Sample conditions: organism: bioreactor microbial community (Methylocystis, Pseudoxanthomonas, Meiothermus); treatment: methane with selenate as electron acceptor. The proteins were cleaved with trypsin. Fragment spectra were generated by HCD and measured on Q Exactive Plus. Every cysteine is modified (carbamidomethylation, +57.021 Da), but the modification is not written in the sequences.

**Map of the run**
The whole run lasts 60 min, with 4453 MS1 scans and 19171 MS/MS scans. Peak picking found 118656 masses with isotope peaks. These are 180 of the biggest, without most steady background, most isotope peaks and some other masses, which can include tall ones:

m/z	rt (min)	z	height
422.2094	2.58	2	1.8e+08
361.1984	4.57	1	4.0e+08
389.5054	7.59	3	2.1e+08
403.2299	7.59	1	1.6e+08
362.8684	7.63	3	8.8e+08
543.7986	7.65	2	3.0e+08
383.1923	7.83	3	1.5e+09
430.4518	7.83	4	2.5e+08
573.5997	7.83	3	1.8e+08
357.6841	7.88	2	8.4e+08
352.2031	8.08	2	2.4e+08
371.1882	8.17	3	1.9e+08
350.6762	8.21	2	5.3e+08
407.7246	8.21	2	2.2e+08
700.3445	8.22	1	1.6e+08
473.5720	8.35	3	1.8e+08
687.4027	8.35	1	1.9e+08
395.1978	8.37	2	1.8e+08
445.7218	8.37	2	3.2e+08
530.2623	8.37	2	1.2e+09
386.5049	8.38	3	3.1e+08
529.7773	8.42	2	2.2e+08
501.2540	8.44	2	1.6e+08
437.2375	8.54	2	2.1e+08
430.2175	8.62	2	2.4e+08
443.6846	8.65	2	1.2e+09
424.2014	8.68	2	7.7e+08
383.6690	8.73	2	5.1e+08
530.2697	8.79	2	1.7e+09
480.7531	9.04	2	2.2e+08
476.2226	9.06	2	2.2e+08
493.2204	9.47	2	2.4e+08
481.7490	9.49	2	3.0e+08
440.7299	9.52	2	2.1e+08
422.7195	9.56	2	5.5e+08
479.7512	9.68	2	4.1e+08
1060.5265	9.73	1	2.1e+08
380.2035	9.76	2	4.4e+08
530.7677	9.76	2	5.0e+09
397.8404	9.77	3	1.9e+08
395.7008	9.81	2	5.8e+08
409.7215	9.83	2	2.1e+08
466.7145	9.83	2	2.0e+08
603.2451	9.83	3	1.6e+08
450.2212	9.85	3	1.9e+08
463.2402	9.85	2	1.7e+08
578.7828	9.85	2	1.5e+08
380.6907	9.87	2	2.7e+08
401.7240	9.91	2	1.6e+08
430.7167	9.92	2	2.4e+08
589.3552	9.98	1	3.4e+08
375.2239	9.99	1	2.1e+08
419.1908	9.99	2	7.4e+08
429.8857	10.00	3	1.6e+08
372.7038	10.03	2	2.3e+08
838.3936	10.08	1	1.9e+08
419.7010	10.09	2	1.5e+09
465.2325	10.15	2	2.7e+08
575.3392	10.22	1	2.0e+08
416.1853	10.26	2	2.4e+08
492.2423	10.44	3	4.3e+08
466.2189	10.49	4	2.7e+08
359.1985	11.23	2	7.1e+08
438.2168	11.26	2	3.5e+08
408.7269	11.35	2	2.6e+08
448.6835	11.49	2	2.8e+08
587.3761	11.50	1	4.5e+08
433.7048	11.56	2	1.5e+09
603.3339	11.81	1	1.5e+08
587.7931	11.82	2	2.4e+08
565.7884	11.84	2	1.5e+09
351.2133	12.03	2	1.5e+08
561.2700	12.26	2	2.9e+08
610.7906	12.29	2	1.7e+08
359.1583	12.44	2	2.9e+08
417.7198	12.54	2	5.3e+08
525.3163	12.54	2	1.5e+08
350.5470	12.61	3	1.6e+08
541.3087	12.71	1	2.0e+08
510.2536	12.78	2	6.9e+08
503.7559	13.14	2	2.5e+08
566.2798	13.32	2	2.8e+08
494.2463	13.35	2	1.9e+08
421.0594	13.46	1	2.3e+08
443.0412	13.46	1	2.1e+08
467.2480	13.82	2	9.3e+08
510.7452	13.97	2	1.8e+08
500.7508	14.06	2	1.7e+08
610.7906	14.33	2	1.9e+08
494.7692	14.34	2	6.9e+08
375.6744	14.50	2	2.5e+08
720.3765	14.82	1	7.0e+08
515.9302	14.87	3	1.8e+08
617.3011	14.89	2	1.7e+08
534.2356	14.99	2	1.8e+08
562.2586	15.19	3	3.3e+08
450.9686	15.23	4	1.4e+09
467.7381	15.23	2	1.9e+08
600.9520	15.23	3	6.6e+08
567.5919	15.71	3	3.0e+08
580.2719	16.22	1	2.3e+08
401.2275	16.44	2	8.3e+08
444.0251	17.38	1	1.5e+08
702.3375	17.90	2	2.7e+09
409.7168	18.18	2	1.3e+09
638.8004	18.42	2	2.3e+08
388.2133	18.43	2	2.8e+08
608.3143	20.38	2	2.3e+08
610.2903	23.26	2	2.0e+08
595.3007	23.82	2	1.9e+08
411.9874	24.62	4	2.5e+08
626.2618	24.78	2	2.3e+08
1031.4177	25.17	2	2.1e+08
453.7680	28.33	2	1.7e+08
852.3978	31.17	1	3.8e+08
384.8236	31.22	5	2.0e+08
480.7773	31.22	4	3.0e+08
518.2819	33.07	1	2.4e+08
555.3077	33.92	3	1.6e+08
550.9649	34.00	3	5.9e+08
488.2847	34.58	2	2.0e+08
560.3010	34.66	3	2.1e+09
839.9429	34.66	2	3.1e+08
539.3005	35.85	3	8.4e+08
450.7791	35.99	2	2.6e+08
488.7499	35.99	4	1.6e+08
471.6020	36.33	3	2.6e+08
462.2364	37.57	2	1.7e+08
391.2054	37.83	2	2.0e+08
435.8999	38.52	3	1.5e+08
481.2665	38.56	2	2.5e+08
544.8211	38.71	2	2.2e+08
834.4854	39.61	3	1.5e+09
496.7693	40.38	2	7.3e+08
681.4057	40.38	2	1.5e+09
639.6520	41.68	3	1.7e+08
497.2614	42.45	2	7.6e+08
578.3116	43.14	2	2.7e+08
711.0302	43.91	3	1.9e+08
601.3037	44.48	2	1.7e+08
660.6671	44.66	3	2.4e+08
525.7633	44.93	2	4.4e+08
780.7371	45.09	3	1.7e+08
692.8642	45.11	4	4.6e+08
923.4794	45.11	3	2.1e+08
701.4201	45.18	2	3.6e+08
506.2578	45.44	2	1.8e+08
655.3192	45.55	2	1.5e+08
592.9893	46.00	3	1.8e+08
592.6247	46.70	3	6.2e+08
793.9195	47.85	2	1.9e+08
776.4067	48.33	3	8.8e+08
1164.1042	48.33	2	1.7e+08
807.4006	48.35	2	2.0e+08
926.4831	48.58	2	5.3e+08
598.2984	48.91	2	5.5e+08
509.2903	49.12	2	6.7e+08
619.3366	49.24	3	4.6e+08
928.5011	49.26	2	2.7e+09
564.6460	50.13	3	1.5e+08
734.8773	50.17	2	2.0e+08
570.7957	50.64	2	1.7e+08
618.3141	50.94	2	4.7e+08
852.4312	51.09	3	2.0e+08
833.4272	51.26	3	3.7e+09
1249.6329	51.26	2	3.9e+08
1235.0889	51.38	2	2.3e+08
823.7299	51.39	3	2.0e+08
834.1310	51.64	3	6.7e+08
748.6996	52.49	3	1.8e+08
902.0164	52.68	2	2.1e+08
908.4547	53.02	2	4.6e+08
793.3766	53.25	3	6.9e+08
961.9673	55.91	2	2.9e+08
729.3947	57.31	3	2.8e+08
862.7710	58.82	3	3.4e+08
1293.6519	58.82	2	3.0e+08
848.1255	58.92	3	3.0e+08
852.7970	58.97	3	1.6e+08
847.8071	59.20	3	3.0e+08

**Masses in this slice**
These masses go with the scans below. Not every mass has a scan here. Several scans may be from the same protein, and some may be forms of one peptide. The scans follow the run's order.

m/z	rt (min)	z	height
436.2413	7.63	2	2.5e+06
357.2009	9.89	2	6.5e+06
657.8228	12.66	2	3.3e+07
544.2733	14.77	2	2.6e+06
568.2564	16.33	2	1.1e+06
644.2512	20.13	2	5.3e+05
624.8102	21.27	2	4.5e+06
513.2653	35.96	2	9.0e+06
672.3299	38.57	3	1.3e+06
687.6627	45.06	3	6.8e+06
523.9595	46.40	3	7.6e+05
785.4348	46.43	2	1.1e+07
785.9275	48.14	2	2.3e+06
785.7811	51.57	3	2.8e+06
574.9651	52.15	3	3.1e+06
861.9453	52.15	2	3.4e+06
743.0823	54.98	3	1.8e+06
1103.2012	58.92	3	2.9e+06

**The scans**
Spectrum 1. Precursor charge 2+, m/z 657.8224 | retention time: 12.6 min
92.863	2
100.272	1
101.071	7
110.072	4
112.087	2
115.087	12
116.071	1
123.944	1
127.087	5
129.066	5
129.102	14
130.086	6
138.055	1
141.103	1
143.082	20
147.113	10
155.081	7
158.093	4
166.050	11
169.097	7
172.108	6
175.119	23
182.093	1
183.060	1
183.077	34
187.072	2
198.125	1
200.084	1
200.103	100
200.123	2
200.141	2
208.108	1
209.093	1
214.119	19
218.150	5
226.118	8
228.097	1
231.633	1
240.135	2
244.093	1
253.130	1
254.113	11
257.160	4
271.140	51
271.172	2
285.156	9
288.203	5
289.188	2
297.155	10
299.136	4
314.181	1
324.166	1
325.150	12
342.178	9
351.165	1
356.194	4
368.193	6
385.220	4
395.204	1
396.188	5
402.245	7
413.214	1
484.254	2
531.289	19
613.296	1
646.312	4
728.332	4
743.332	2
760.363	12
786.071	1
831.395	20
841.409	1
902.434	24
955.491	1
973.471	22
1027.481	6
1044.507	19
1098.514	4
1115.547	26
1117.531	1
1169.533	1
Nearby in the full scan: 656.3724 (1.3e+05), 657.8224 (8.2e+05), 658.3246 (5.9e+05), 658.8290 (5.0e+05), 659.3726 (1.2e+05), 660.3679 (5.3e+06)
Fragment matches:
175.119  y1 +R
288.203  y2 +L
402.245  y3 +N
531.289  y4 +E
646.312  y5 +D
760.363  y6 +N
831.395  y7 +A
902.434  y8 +A
973.471  y9 +A
1044.507  y10 +A
1115.547  y11 +A
200.103  b2 +AQ
271.140  b3 +A
342.178  b4 +A
413.214  b5 +A
484.254  b6 +A
158.093  y1-17
385.220  y3-17
743.332  y6-17
1027.481  y10-17
1098.514  y11-17
613.296  y12-18(2+)
182.093  b2-18
183.077  b2-17
253.130  b3-18
254.113  b3-17
324.166  b4-18
325.150  b4-17
395.204  b5-18
396.188  b5-17
172.108  a2
314.181  a4
115.087  int(AA-28)
143.082  int(AA)
214.119  int(AAA)
244.093  int(EN)
285.156  int(AAAA)
101.071  imm(Q)
112.087  imm(R-17)
Putative IDs: {"AQAAAAANDENLR": "secure"}
From: ATP synthase subunit b (atpF_1, A0A9W6GWZ1, Methylocystis echinoides)

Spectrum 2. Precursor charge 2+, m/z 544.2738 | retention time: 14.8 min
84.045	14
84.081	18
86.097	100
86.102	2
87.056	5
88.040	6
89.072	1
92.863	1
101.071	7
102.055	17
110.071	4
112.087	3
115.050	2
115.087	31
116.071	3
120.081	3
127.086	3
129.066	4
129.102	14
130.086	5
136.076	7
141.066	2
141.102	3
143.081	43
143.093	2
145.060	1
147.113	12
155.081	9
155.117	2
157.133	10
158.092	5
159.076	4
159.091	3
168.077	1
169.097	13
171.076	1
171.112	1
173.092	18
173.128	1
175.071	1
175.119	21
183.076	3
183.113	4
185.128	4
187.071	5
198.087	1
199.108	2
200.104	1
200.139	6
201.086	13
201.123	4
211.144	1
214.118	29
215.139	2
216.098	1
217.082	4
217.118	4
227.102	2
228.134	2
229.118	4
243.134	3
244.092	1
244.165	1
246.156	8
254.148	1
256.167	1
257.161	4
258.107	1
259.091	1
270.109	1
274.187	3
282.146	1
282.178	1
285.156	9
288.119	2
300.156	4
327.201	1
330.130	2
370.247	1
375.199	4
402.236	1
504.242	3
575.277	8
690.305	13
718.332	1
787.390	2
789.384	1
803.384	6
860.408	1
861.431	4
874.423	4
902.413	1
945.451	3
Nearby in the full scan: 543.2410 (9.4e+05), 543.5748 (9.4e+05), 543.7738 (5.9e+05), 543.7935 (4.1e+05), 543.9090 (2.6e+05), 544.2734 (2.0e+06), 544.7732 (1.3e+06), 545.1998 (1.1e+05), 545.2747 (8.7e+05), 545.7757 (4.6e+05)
Fragment matches:
175.119  y1 +R
246.156  y2 +A
375.199  y3 +E
504.242  y4 +E
575.277  y5 +A
690.305  y6 +D
803.384  y7 +I
874.423  y8 +A
143.081  b2 +AA
214.118  b3 +A
285.156  b4 +A
158.092  y1-17
115.087  a2
257.161  a4
157.133  int(AI-28)
159.076  int(DA-28)
173.092  int(AE-28)
183.076  int(AE-18)
185.128  int(AI)
187.071  int(DA)
201.086  int(AE)
201.123  int(ID-28)
229.118  int(ID)
256.167  int(AAI)
259.091  int(EE)
300.156  int(AID)
327.201  int(AAAI)
330.130  int(AEE)
84.045  imm(E-18)
86.097  imm(L/I)
88.040  imm(D)
102.055  imm(E)
112.087  imm(R-17)
Putative IDs: {"AAAAIDAEEAR": "secure"}
From: Signal recognition particle protein (ffh, A0A9W6GR28, Methylocystis echinoides)

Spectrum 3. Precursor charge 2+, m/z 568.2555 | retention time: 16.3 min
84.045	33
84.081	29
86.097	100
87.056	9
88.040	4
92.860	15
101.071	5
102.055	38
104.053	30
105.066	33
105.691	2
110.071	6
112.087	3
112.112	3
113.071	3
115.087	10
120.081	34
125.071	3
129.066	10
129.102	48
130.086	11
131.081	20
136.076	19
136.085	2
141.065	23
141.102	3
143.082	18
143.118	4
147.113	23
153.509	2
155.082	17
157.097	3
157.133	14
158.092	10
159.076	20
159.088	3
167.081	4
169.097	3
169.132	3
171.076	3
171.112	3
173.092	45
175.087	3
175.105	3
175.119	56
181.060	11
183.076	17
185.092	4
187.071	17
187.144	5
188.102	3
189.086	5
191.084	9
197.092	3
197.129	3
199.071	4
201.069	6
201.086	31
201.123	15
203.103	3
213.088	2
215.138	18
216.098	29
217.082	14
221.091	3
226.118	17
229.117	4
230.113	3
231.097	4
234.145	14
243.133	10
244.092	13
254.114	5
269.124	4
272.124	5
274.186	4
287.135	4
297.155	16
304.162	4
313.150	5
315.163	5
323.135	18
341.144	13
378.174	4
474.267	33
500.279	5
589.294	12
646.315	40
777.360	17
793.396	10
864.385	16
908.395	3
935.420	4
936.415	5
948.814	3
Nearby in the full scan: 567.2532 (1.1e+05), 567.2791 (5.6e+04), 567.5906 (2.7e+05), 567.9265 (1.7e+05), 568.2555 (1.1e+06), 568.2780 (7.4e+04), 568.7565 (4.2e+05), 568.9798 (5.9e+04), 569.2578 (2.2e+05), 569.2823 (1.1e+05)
Fragment matches:
175.119  y1 +R
304.162  y2 +E
474.267  y4 +GI
589.294  y5 +D
646.315  y6 +G
777.360  y7 +M
864.385  y8 +S
935.420  y9 +A
201.086  b2 +EA
272.124  b3 +A
158.092  y1-17
287.135  y2-17
183.076  b2-18
254.114  b3-18
341.144  b4-18
102.055  a1
173.092  a2
230.113  int(AAS)
84.045  imm(E-18)
86.097  imm(L/I)
88.040  imm(D)
104.053  imm(M)
112.087  imm(R-17)
936.415  y9 isotope
Putative IDs: {"EAASMGDGIER": "secure"}
From: Kinesin (LMG27198_16710, A0A9W6LRV0, Methylocystis echinoides)

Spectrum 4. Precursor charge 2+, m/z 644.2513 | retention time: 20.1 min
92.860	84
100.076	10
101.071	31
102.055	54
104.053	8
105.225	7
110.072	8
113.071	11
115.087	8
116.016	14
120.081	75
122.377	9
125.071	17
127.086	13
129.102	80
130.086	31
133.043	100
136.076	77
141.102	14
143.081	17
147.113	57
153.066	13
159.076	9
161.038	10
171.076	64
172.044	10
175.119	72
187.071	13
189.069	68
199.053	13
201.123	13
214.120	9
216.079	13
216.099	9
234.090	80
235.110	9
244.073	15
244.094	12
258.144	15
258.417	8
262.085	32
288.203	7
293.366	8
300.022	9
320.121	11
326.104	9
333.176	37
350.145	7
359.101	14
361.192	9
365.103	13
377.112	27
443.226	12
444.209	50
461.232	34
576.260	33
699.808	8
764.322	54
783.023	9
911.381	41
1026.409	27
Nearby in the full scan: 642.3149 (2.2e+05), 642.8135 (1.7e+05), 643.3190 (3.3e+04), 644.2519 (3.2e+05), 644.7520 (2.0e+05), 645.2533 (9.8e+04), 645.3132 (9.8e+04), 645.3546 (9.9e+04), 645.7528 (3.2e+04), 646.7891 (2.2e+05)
Fragment matches:
147.113  y1 +K
333.176  y3 +GE
461.232  y4 +Q
576.260  y5 +D
764.322  y7 +GM
911.381  y8 +F
1026.409  y9 +D
262.085  b2 +CT
377.112  b3 +D
129.102  y1-18
130.086  y1-17
258.144  y2-18
443.226  y4-18
444.209  y4-17
244.073  b2-18
359.101  b3-18
133.043  a1
234.090  a2
159.076  int(GE-28)
187.071  int(GE)
189.069  int(GM)
320.121  int(DFG)
101.071  imm(Q)
102.055  imm(E)
104.053  imm(M)
120.081  imm(F)
Putative IDs: {"CTDFGMDQGEK": "secure"}
From: Acyl-CoA carboxylase subunit beta (F7D13_14025, A0ABX6EM98, Methylocystis rosea)

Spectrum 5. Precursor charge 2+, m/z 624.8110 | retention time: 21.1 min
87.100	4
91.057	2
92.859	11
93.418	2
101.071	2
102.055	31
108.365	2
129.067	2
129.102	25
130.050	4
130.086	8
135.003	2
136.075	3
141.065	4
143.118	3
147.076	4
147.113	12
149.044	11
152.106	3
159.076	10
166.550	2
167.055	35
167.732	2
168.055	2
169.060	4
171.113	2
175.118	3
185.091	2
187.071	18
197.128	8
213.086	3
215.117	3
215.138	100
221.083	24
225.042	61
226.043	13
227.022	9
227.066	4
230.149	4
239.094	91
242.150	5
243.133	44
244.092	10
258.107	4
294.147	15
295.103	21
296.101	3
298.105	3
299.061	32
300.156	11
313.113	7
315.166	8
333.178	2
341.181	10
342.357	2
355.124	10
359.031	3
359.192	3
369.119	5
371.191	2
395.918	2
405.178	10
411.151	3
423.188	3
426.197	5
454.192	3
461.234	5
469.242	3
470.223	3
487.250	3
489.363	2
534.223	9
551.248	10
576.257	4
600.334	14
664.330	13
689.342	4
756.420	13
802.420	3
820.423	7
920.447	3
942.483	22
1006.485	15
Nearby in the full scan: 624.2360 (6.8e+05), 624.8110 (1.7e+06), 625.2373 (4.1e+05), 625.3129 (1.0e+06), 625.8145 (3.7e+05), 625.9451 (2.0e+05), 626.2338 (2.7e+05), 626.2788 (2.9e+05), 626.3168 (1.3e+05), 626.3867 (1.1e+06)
Fragment matches:
147.113  y1 +K
294.147  y2 +M[Oxidation]
423.188  y3 +E
551.248  y4 +Q
664.330  y5 +L
820.423  y7 +GV
1006.485  y9 +GE
243.133  b2 +LE
300.156  b3 +G
129.102  y1-18
130.086  y1-17
230.149  y2-64
359.192  y3-64
405.178  y3-18
487.250  y4-64
534.223  y4-17
600.334  y5-64
756.420  y7-64
802.420  y7-18
942.483  y9-64
215.138  a2
244.092  int(GEG)
371.191  int(LQE)
101.071  imm(Q)
102.055  imm(E)
Putative IDs: {"LEGEGVLQEM[Oxidation]K": "secure"}
From: CsbD family protein (F7D13_11690, A0ABX6EIM2, Methylocystis rosea)

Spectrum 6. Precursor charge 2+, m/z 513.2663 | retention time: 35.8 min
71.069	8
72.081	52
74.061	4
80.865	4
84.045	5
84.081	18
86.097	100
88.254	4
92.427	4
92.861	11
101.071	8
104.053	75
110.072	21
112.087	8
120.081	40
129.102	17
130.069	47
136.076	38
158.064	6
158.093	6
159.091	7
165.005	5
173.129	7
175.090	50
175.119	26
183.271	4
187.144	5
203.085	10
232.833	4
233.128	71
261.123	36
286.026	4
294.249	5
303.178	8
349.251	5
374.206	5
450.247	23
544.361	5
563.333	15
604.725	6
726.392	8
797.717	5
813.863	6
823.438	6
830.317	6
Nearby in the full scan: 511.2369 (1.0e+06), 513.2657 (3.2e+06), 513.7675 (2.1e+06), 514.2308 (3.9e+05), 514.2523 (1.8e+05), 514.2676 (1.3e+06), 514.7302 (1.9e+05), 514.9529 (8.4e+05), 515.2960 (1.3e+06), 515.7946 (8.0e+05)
Fragment matches:
175.119  y1 +R
303.178  y3 +GA
450.247  y4 +F
563.333  y5 +I
726.392  y6 +Y
823.438  y7 +P
203.085  b2 +MA
158.093  y1-17
175.090  a2
233.128  int(PY-28)
261.123  int(PY)
374.206  int(PYI)
86.097  imm(L/I)
104.053  imm(M)
112.087  imm(R-17)
120.081  imm(F)
136.076  imm(Y)
Putative IDs: {"MAPYIFGAR": "secure"}
From: Small ribosomal subunit protein uS2 (rpsB, A0A7G9TBR7, Pseudoxanthomonas mexicana)

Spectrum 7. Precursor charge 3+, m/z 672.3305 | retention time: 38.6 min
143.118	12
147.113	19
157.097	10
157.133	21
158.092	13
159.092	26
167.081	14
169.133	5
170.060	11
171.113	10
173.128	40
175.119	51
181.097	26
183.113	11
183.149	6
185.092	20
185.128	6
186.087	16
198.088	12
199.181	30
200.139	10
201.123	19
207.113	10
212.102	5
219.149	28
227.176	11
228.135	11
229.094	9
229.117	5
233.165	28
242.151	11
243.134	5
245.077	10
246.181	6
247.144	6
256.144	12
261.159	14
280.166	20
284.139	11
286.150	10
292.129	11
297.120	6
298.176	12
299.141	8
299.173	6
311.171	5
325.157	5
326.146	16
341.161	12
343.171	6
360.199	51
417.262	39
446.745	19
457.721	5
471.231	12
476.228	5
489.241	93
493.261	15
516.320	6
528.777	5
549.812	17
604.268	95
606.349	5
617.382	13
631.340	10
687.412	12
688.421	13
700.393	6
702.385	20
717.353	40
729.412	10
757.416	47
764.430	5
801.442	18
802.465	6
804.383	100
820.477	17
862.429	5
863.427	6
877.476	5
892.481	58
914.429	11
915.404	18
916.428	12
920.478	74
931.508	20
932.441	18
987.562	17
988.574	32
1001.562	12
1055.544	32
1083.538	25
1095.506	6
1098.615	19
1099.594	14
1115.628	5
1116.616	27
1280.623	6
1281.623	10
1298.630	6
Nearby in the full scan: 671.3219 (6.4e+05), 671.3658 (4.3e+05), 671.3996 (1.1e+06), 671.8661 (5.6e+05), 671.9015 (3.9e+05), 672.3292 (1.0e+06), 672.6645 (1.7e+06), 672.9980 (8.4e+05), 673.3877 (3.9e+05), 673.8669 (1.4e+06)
Fragment matches:
175.119  y1 +R
360.199  y3 +GQ
489.241  y4 +E
604.268  y5 +D
717.353  y6 +I
804.383  y7 +S
932.441  y8 +Q
1095.506  y9 +Y
261.159  b2 +IF
417.262  b3 +R
700.393  b5 +PW
757.416  b6 +G
920.478  b7 +Y
1083.538  b8 +Y
1298.630  b10 +QS
158.092  y1-17
286.150  y2-17
343.171  y3-17
471.231  y4-18
914.429  y8-18
457.721  y8-18(2+)
1280.623  b10-18
233.165  a2
892.481  a7
1055.544  a8
173.128  int(SI-28)
183.113  int(SI-18)
186.087  int(GQ)
201.123  int(SI)
229.117  int(ID)
245.077  int(DE)
256.144  int(PW-28)
284.139  int(PW)
292.129  int(YQ)
341.161  int(PWG)
159.092  imm(W)
Putative IDs: {"IFRPWGYYQSIDEGQR": "secure"}
From: mannose-1-phosphate guanylyltransferase (manC, A0A9W6GQL5, Methylocystis echinoides)

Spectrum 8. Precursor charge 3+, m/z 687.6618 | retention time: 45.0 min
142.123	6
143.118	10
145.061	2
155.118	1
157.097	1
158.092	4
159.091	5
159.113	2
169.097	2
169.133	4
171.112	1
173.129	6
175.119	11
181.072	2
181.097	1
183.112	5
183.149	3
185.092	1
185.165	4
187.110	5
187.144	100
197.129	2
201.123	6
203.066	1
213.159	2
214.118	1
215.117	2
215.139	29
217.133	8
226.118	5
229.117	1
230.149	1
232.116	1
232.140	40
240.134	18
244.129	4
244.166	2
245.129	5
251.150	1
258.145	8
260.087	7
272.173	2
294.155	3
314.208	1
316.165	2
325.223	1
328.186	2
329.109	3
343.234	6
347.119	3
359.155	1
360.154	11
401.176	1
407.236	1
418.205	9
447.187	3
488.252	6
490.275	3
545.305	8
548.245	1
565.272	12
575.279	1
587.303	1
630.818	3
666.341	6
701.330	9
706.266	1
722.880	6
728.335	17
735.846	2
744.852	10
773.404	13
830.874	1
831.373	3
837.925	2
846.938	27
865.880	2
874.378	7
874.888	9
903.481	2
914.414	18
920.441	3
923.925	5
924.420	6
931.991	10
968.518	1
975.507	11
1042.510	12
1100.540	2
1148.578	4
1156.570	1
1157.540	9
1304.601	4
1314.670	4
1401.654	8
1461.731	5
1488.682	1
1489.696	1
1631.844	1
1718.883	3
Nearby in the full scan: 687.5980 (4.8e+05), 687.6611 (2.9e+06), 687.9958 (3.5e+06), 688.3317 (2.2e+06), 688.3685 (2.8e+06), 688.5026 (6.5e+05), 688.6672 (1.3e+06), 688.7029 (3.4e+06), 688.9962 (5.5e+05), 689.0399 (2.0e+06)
Fragment matches: nothing assigned
Putative IDs: unassigned

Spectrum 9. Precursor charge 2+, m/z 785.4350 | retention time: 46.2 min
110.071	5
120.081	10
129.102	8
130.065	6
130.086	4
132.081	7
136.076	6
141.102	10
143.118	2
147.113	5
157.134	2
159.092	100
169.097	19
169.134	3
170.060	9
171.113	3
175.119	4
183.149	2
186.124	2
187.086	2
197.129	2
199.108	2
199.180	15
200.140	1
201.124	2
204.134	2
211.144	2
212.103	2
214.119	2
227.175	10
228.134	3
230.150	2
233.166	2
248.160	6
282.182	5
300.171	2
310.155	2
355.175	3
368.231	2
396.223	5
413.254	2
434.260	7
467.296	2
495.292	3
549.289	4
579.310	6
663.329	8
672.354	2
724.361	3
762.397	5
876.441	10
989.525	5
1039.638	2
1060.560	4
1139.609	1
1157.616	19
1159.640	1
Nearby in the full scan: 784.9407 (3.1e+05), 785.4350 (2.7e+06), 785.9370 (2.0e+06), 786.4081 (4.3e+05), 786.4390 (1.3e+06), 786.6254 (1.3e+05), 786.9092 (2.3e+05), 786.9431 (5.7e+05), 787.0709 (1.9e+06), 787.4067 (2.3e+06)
Fragment matches:
147.113  y1 +K
248.160  y2 +T
434.260  y4 +SV
549.289  y5 +D
663.329  y6 +N
762.397  y7 +V
876.441  y8 +N
989.525  y9 +I
1060.560  y10 +A
1157.616  y11 +P
579.310  y11(2+)
672.354  y12(2+) +W
227.175  b2 +LL
413.254  b3 +W
129.102  y1-18
130.086  y1-17
230.150  y2-18
1139.609  y11-18
199.180  a2
141.102  int(PA-28)
169.097  int(PA)
186.124  int(NV-28)
200.140  int(IN-28)
201.124  int(VT)
214.119  int(NV)
228.134  int(IN)
282.182  int(PAI)
300.171  int(LW)
355.175  int(WPA)
396.223  int(PAIN)
495.292  int(PAINV)
159.092  imm(W)
Putative IDs: {"LLWPAINVNDSVTK": "secure"}
From: Adenosylhomocysteinase (ahcY, A0ABX6EJY7, Methylocystis rosea)

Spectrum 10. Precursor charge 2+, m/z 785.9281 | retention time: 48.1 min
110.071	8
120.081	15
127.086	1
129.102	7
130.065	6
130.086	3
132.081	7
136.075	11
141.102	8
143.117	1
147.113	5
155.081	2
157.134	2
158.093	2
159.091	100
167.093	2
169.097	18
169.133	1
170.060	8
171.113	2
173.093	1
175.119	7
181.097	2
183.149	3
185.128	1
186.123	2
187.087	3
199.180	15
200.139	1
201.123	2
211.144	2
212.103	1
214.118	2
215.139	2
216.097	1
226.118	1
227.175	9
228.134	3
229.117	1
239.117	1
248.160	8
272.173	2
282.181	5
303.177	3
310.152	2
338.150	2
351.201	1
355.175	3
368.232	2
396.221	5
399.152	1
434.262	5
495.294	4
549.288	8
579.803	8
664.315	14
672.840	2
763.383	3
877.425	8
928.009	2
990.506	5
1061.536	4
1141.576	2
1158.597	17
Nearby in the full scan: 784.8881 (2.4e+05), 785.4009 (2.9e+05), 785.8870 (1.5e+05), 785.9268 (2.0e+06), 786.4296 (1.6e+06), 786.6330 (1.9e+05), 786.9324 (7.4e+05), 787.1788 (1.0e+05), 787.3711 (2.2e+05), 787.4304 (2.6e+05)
Against scan 9, the neutral mass is about 0.99 Da heavier. Recurring here: that scan's b2, y1, y2, y4 and y5. Moved by the same mass: scan 9's y6 to 664.315, y7 to 763.383, y8 to 877.425, y9 to 990.506, y10 to 1061.536.
Fragment matches:
147.113  y1 +K
248.160  y2 +T
434.262  y4 +SV
549.288  y5 +D
664.315  y6 +N[Deamidated]
763.383  y7 +V
877.425  y8 +N
990.506  y9 +I
1061.536  y10 +A
1158.597  y11 +P
579.803  y11(2+)
672.840  y12(2+) +W
227.175  b2 +LL
129.102  y1-18
130.086  y1-17
1141.576  y11-17
199.180  a2
141.102  int(PA-28)
157.134  int(AI-28)
169.097  int(PA)
185.128  int(AI)
186.123  int(NV-28)
200.139  int(IN-28)
201.123  int(VT)
214.118  int(NV)
228.134  int(IN)
282.181  int(PAI)
355.175  int(WPA)
396.221  int(PAIN)
495.294  int(PAINV)
159.091  imm(W)
Putative IDs: {"LLWPAINVN[Deamidated]DSVTK": "secure"}
From: Adenosylhomocysteinase (ahcY, A0ABX6EJY7, Methylocystis rosea)

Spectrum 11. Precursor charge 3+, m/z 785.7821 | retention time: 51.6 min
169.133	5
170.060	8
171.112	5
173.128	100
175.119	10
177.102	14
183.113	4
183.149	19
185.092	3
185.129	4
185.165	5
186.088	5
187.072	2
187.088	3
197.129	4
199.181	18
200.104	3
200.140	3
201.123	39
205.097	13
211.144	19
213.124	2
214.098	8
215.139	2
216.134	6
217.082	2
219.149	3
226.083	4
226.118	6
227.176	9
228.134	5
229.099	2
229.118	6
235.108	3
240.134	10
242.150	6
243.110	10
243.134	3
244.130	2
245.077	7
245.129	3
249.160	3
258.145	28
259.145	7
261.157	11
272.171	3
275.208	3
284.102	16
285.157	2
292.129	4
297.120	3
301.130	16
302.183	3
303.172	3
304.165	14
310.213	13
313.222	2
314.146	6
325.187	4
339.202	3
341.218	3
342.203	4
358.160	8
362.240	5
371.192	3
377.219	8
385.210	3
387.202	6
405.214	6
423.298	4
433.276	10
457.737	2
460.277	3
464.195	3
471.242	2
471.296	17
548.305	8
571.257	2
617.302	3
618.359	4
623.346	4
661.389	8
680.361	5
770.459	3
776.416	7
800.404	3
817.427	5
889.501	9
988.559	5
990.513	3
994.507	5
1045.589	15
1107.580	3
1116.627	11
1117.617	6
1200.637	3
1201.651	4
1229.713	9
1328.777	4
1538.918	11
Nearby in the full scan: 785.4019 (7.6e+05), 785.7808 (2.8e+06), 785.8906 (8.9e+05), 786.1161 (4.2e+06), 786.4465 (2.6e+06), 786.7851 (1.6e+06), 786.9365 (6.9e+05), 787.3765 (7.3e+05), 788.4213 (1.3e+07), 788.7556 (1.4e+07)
Fragment matches:
275.208  y2 +KK
362.240  y3 +S
433.276  y4 +A
548.305  y5 +D
661.389  y6 +I
776.416  y7 +D
889.501  y8 +L
1045.589  y10 +GV
1116.627  y11 +A
1229.713  y12 +L
1328.777  y13 +V
1538.918  y15 +PL
201.123  b2 +TV
258.145  b3 +G
405.214  b4 +F
817.427  b8
183.113  b2-18
240.134  b3-18
387.202  b4-18
173.128  a2
377.219  a4
171.112  int(VA)
177.102  int(GF-28)
183.149  int(PL-28)
185.129  int(LA)
186.088  int(AN)
187.072  int(DA)
205.097  int(GF)
211.144  int(PL)
216.134  int(SK)
226.118  int(QP)
228.134  int(AGV)
229.118  int(LD)
242.150  int(LAG)
243.110  int(NQ)
285.157  int(VAN)
304.165  int(VGF)
310.213  int(PLV)
314.146  int(ANQ)
339.202  int(QPL)
341.218  int(VLAG)
342.203  int(LDI)
385.210  int(GVLD)
423.298  int(PLVL)
Putative IDs: {"TVGFVANQPLVLAGVLDIDASKK": "secure"}
From: Acyl-CoA carboxylase subunit beta (F7D13_14025, A0ABX6EM98, Methylocystis rosea)

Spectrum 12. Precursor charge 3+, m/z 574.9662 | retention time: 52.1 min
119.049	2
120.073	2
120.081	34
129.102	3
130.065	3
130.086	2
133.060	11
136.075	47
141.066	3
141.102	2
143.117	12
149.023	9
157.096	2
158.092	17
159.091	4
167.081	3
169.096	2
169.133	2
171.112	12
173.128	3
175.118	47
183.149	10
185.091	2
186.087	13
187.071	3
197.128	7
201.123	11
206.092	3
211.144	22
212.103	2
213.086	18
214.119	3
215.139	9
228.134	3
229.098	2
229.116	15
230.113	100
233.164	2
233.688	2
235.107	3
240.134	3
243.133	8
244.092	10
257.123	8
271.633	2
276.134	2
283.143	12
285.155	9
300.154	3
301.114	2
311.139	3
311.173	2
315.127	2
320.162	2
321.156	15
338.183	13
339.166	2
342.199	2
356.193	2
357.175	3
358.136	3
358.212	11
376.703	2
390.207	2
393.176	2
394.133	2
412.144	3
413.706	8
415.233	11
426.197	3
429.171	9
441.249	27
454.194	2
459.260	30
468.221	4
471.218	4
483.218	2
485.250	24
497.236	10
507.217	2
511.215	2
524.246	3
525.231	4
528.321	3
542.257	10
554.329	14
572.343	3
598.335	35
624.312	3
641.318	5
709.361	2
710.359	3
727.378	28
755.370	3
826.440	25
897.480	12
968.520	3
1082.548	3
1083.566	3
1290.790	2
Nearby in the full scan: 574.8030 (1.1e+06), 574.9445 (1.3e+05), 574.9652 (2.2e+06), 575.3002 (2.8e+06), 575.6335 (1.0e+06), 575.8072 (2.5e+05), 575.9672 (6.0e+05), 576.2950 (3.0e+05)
Fragment matches:
175.118  y1 +R
338.183  y2 +Y
485.250  y3 +F
243.133  y3(2+)
598.335  y4 +L
727.378  y5 +E
826.440  y6 +V
897.480  y7 +A
968.520  y8 +A
1082.548  y9 +N
171.112  b2 +LG
228.134  b3 +G
357.175  b4 +E
471.218  b5 +N
542.257  b6 +A
641.318  b7 +V
755.370  b8 +N
158.092  y1-17
321.156  y2-17
468.221  y3-17
709.361  y5-18
710.359  y5-17
339.166  b4-18
454.194  b5-17
524.246  b6-18
525.231  b6-17
143.117  a2
186.087  int(NA)
187.071  int(GE)
201.123  int(VE-28)
214.119  int(VN)
229.116  int(VE)
244.092  int(EN)
257.123  int(NAA)
283.143  int(FY-28)
285.155  int(NAV)
300.154  int(AVE)
301.114  int(GEN)
311.139  int(FY)
315.127  int(ENA)
342.199  int(VEL)
356.193  int(AVNA)
358.136  int(GGEN)
120.081  imm(F)
136.075  imm(Y)
Putative IDs: {"LGGENAVNAAVELFYR": "secure"}
From: Group 1 truncated hemoglobin (EHO51_19750, A0A3G8MB46, Methylocystis rosea)

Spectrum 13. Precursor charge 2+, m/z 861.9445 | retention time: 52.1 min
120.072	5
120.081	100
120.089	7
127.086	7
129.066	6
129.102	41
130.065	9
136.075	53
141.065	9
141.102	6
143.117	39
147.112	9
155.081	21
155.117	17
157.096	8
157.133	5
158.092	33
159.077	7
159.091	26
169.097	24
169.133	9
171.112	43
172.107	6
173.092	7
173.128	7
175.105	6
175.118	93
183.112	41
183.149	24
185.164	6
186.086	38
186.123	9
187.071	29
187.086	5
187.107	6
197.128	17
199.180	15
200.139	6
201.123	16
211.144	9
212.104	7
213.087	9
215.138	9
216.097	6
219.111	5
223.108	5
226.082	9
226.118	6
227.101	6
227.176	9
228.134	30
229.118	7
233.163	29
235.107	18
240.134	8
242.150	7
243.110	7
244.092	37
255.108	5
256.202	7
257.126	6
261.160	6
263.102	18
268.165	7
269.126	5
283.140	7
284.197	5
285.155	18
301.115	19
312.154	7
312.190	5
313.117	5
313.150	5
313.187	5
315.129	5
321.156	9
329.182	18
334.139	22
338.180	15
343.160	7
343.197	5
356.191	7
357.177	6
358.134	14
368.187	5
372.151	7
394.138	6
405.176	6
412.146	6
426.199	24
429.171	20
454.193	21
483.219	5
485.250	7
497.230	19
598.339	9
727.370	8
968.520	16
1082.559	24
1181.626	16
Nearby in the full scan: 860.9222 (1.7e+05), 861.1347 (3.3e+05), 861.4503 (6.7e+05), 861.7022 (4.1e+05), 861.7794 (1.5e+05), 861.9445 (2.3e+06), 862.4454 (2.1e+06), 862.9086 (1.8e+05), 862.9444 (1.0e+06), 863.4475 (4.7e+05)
The same neutral mass as scan 12, at another charge and at about the same time. Shared peaks include scan 12's b4, y1, y2, y3, y4, y5, y8 and y9.
Fragment matches:
175.118  y1 +R
338.180  y2 +Y
485.250  y3 +F
598.339  y4 +L
727.370  y5 +E
968.520  y8 +AAV
1082.559  y9 +N
1181.626  y10 +V
171.112  b2 +LG
228.134  b3 +G
357.177  b4 +E
158.092  y1-17
321.156  y2-17
454.193  b5-17
143.117  a2
200.139  a3
329.182  a4
226.082  int(GGE-18)
242.150  int(AAV)
244.092  int(GGE)
257.126  int(NAA)
285.155  int(NAV)
301.115  int(GEN)
315.129  int(ENA)
356.191  int(AVNA)
358.134  int(GGEN)
372.151  int(GENA)
120.081  imm(F)
136.075  imm(Y)
Putative IDs: {"LGGENAVNAAVELFYR": "secure"}
From: Group 1 truncated hemoglobin (EHO51_19750, A0A3G8MB46, Methylocystis rosea)

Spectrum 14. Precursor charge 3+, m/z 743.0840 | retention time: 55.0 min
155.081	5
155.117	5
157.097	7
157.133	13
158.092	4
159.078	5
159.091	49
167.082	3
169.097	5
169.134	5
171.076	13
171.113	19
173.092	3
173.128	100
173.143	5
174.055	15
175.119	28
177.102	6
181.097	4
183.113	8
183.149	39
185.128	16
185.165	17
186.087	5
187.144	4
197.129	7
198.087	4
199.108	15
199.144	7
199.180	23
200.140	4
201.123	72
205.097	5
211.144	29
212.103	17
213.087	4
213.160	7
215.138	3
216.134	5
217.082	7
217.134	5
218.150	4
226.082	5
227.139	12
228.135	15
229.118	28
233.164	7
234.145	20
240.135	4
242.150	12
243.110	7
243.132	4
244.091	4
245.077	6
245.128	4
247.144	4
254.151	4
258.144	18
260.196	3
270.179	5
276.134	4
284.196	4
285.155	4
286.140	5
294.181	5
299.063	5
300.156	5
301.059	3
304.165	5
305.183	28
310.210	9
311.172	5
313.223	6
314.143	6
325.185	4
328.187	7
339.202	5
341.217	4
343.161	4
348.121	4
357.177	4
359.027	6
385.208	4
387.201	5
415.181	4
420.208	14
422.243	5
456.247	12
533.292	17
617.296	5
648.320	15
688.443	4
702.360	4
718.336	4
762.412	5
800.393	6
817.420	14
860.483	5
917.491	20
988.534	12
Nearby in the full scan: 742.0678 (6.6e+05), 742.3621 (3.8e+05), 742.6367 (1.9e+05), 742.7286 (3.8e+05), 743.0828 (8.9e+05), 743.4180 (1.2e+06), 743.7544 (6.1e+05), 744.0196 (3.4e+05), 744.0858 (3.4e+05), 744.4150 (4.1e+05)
Compared with scan 11, this peptide measures about 128.09 Da lighter. The peaks in common include that scan's b2, b3 and b8. Moved by the same mass: that scan's y3 to 234.145 (y2 here), y4 to 305.183 (y3 here), y5 to 420.208 (y4 here), y6 to 533.292 (y5 here), y7 to 648.320 (y6 here).
Fragment matches:
234.145  y2 +SK
305.183  y3 +A
420.208  y4 +D
533.292  y5 +I
648.320  y6 +D
917.491  y9 +GVL
988.534  y10 +A
201.123  b2 +TV
258.144  b3 +G
817.420  b8
216.134  y2-18
183.113  b2-18
240.135  b3-18
387.201  b4-18
800.393  b8-17
173.128  a2
228.135  int(AGV)
242.150  int(LAG)
270.179  int(GVL)
284.196  int(VLA)
285.155  int(VAN)
300.156  int(IDA)
304.165  int(VGF)
310.210  int(PLV)
314.143  int(ANQ)
328.187  int(VLD)
339.202  int(QPL)
341.217  int(VLAG)
385.208  int(GVLD)
415.181  int(DIDA)
Putative IDs: {"TVGFVANQPLVLAGVLDIDASK": "secure"}
From: Acyl-CoA carboxylase subunit beta (F7D13_14025, A0ABX6EM98, Methylocystis rosea)

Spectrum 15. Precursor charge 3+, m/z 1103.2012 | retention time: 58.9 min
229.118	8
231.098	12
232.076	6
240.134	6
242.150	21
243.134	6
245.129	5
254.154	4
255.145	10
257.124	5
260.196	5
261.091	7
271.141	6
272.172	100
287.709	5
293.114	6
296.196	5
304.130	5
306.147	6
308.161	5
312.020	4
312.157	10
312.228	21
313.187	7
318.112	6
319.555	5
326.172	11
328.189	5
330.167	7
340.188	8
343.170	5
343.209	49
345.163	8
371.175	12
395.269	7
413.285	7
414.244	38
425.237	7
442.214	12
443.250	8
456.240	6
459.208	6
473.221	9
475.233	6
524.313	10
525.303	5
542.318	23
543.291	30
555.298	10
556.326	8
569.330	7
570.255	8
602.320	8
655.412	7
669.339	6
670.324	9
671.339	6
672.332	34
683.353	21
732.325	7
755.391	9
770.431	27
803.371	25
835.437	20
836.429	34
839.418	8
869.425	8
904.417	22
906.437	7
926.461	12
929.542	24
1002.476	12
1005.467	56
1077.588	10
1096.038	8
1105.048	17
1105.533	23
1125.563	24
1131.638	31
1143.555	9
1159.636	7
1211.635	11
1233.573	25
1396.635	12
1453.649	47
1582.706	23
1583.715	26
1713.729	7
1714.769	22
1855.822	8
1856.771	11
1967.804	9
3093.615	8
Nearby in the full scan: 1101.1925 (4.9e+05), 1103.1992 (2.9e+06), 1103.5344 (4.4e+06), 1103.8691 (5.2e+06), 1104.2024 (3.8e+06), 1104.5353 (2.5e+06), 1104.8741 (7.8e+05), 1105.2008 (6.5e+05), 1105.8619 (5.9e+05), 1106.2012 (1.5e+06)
Fragment matches: nothing assigned
Putative IDs: none found

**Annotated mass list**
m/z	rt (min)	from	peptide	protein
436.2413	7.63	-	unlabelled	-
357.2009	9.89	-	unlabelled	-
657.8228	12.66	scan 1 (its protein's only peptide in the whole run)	AQAAAAANDENLR	ATP synthase subunit b (A0A9W6GWZ1) (rests on one peptide)
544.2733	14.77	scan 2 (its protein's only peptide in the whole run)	AAAAIDAEEAR	ffh (rests on one peptide)
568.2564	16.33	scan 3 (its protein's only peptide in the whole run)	EAASMGDGIER	Kinesin (A0A9W6LRV0) (rests on one peptide)
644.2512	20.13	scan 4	CTDFGMDQGEK	Acyl-CoA carboxylase subunit beta (A0ABX6EM98)
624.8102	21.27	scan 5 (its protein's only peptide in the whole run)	LEGEGVLQEM[Oxidation]K	CsbD family protein (A0ABX6EIM2) (rests on one peptide)
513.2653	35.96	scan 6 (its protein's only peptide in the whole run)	MAPYIFGAR	rpsB (rests on one peptide)
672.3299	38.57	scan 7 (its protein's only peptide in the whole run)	IFRPWGYYQSIDEGQR	manC (rests on one peptide)
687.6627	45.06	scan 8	unlabelled	-
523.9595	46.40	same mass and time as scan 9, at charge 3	LLWPAINVNDSVTK	ahcY
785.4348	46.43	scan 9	LLWPAINVNDSVTK	ahcY
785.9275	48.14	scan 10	LLWPAINVN[Deamidated]DSVTK	ahcY
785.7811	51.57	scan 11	TVGFVANQPLVLAGVLDIDASKK	Acyl-CoA carboxylase subunit beta (A0ABX6EM98)
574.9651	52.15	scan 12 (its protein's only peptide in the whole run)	LGGENAVNAAVELFYR	Group 1 truncated hemoglobin (A0A3G8MB46) (rests on one peptide)
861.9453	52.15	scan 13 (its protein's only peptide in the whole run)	LGGENAVNAAVELFYR	Group 1 truncated hemoglobin (A0A3G8MB46) (rests on one peptide)
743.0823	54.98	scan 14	TVGFVANQPLVLAGVLDIDASK	Acyl-CoA carboxylase subunit beta (A0ABX6EM98)
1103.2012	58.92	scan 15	unlabelled	-

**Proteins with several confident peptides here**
- Scans 4, 11 and 14: 3 peptides of Acyl-CoA carboxylase subunit beta (F7D13_14025, A0ABX6EM98, Methylocystis rosea). These scans cover residues 59-69 and 319-341 of its 511 residues.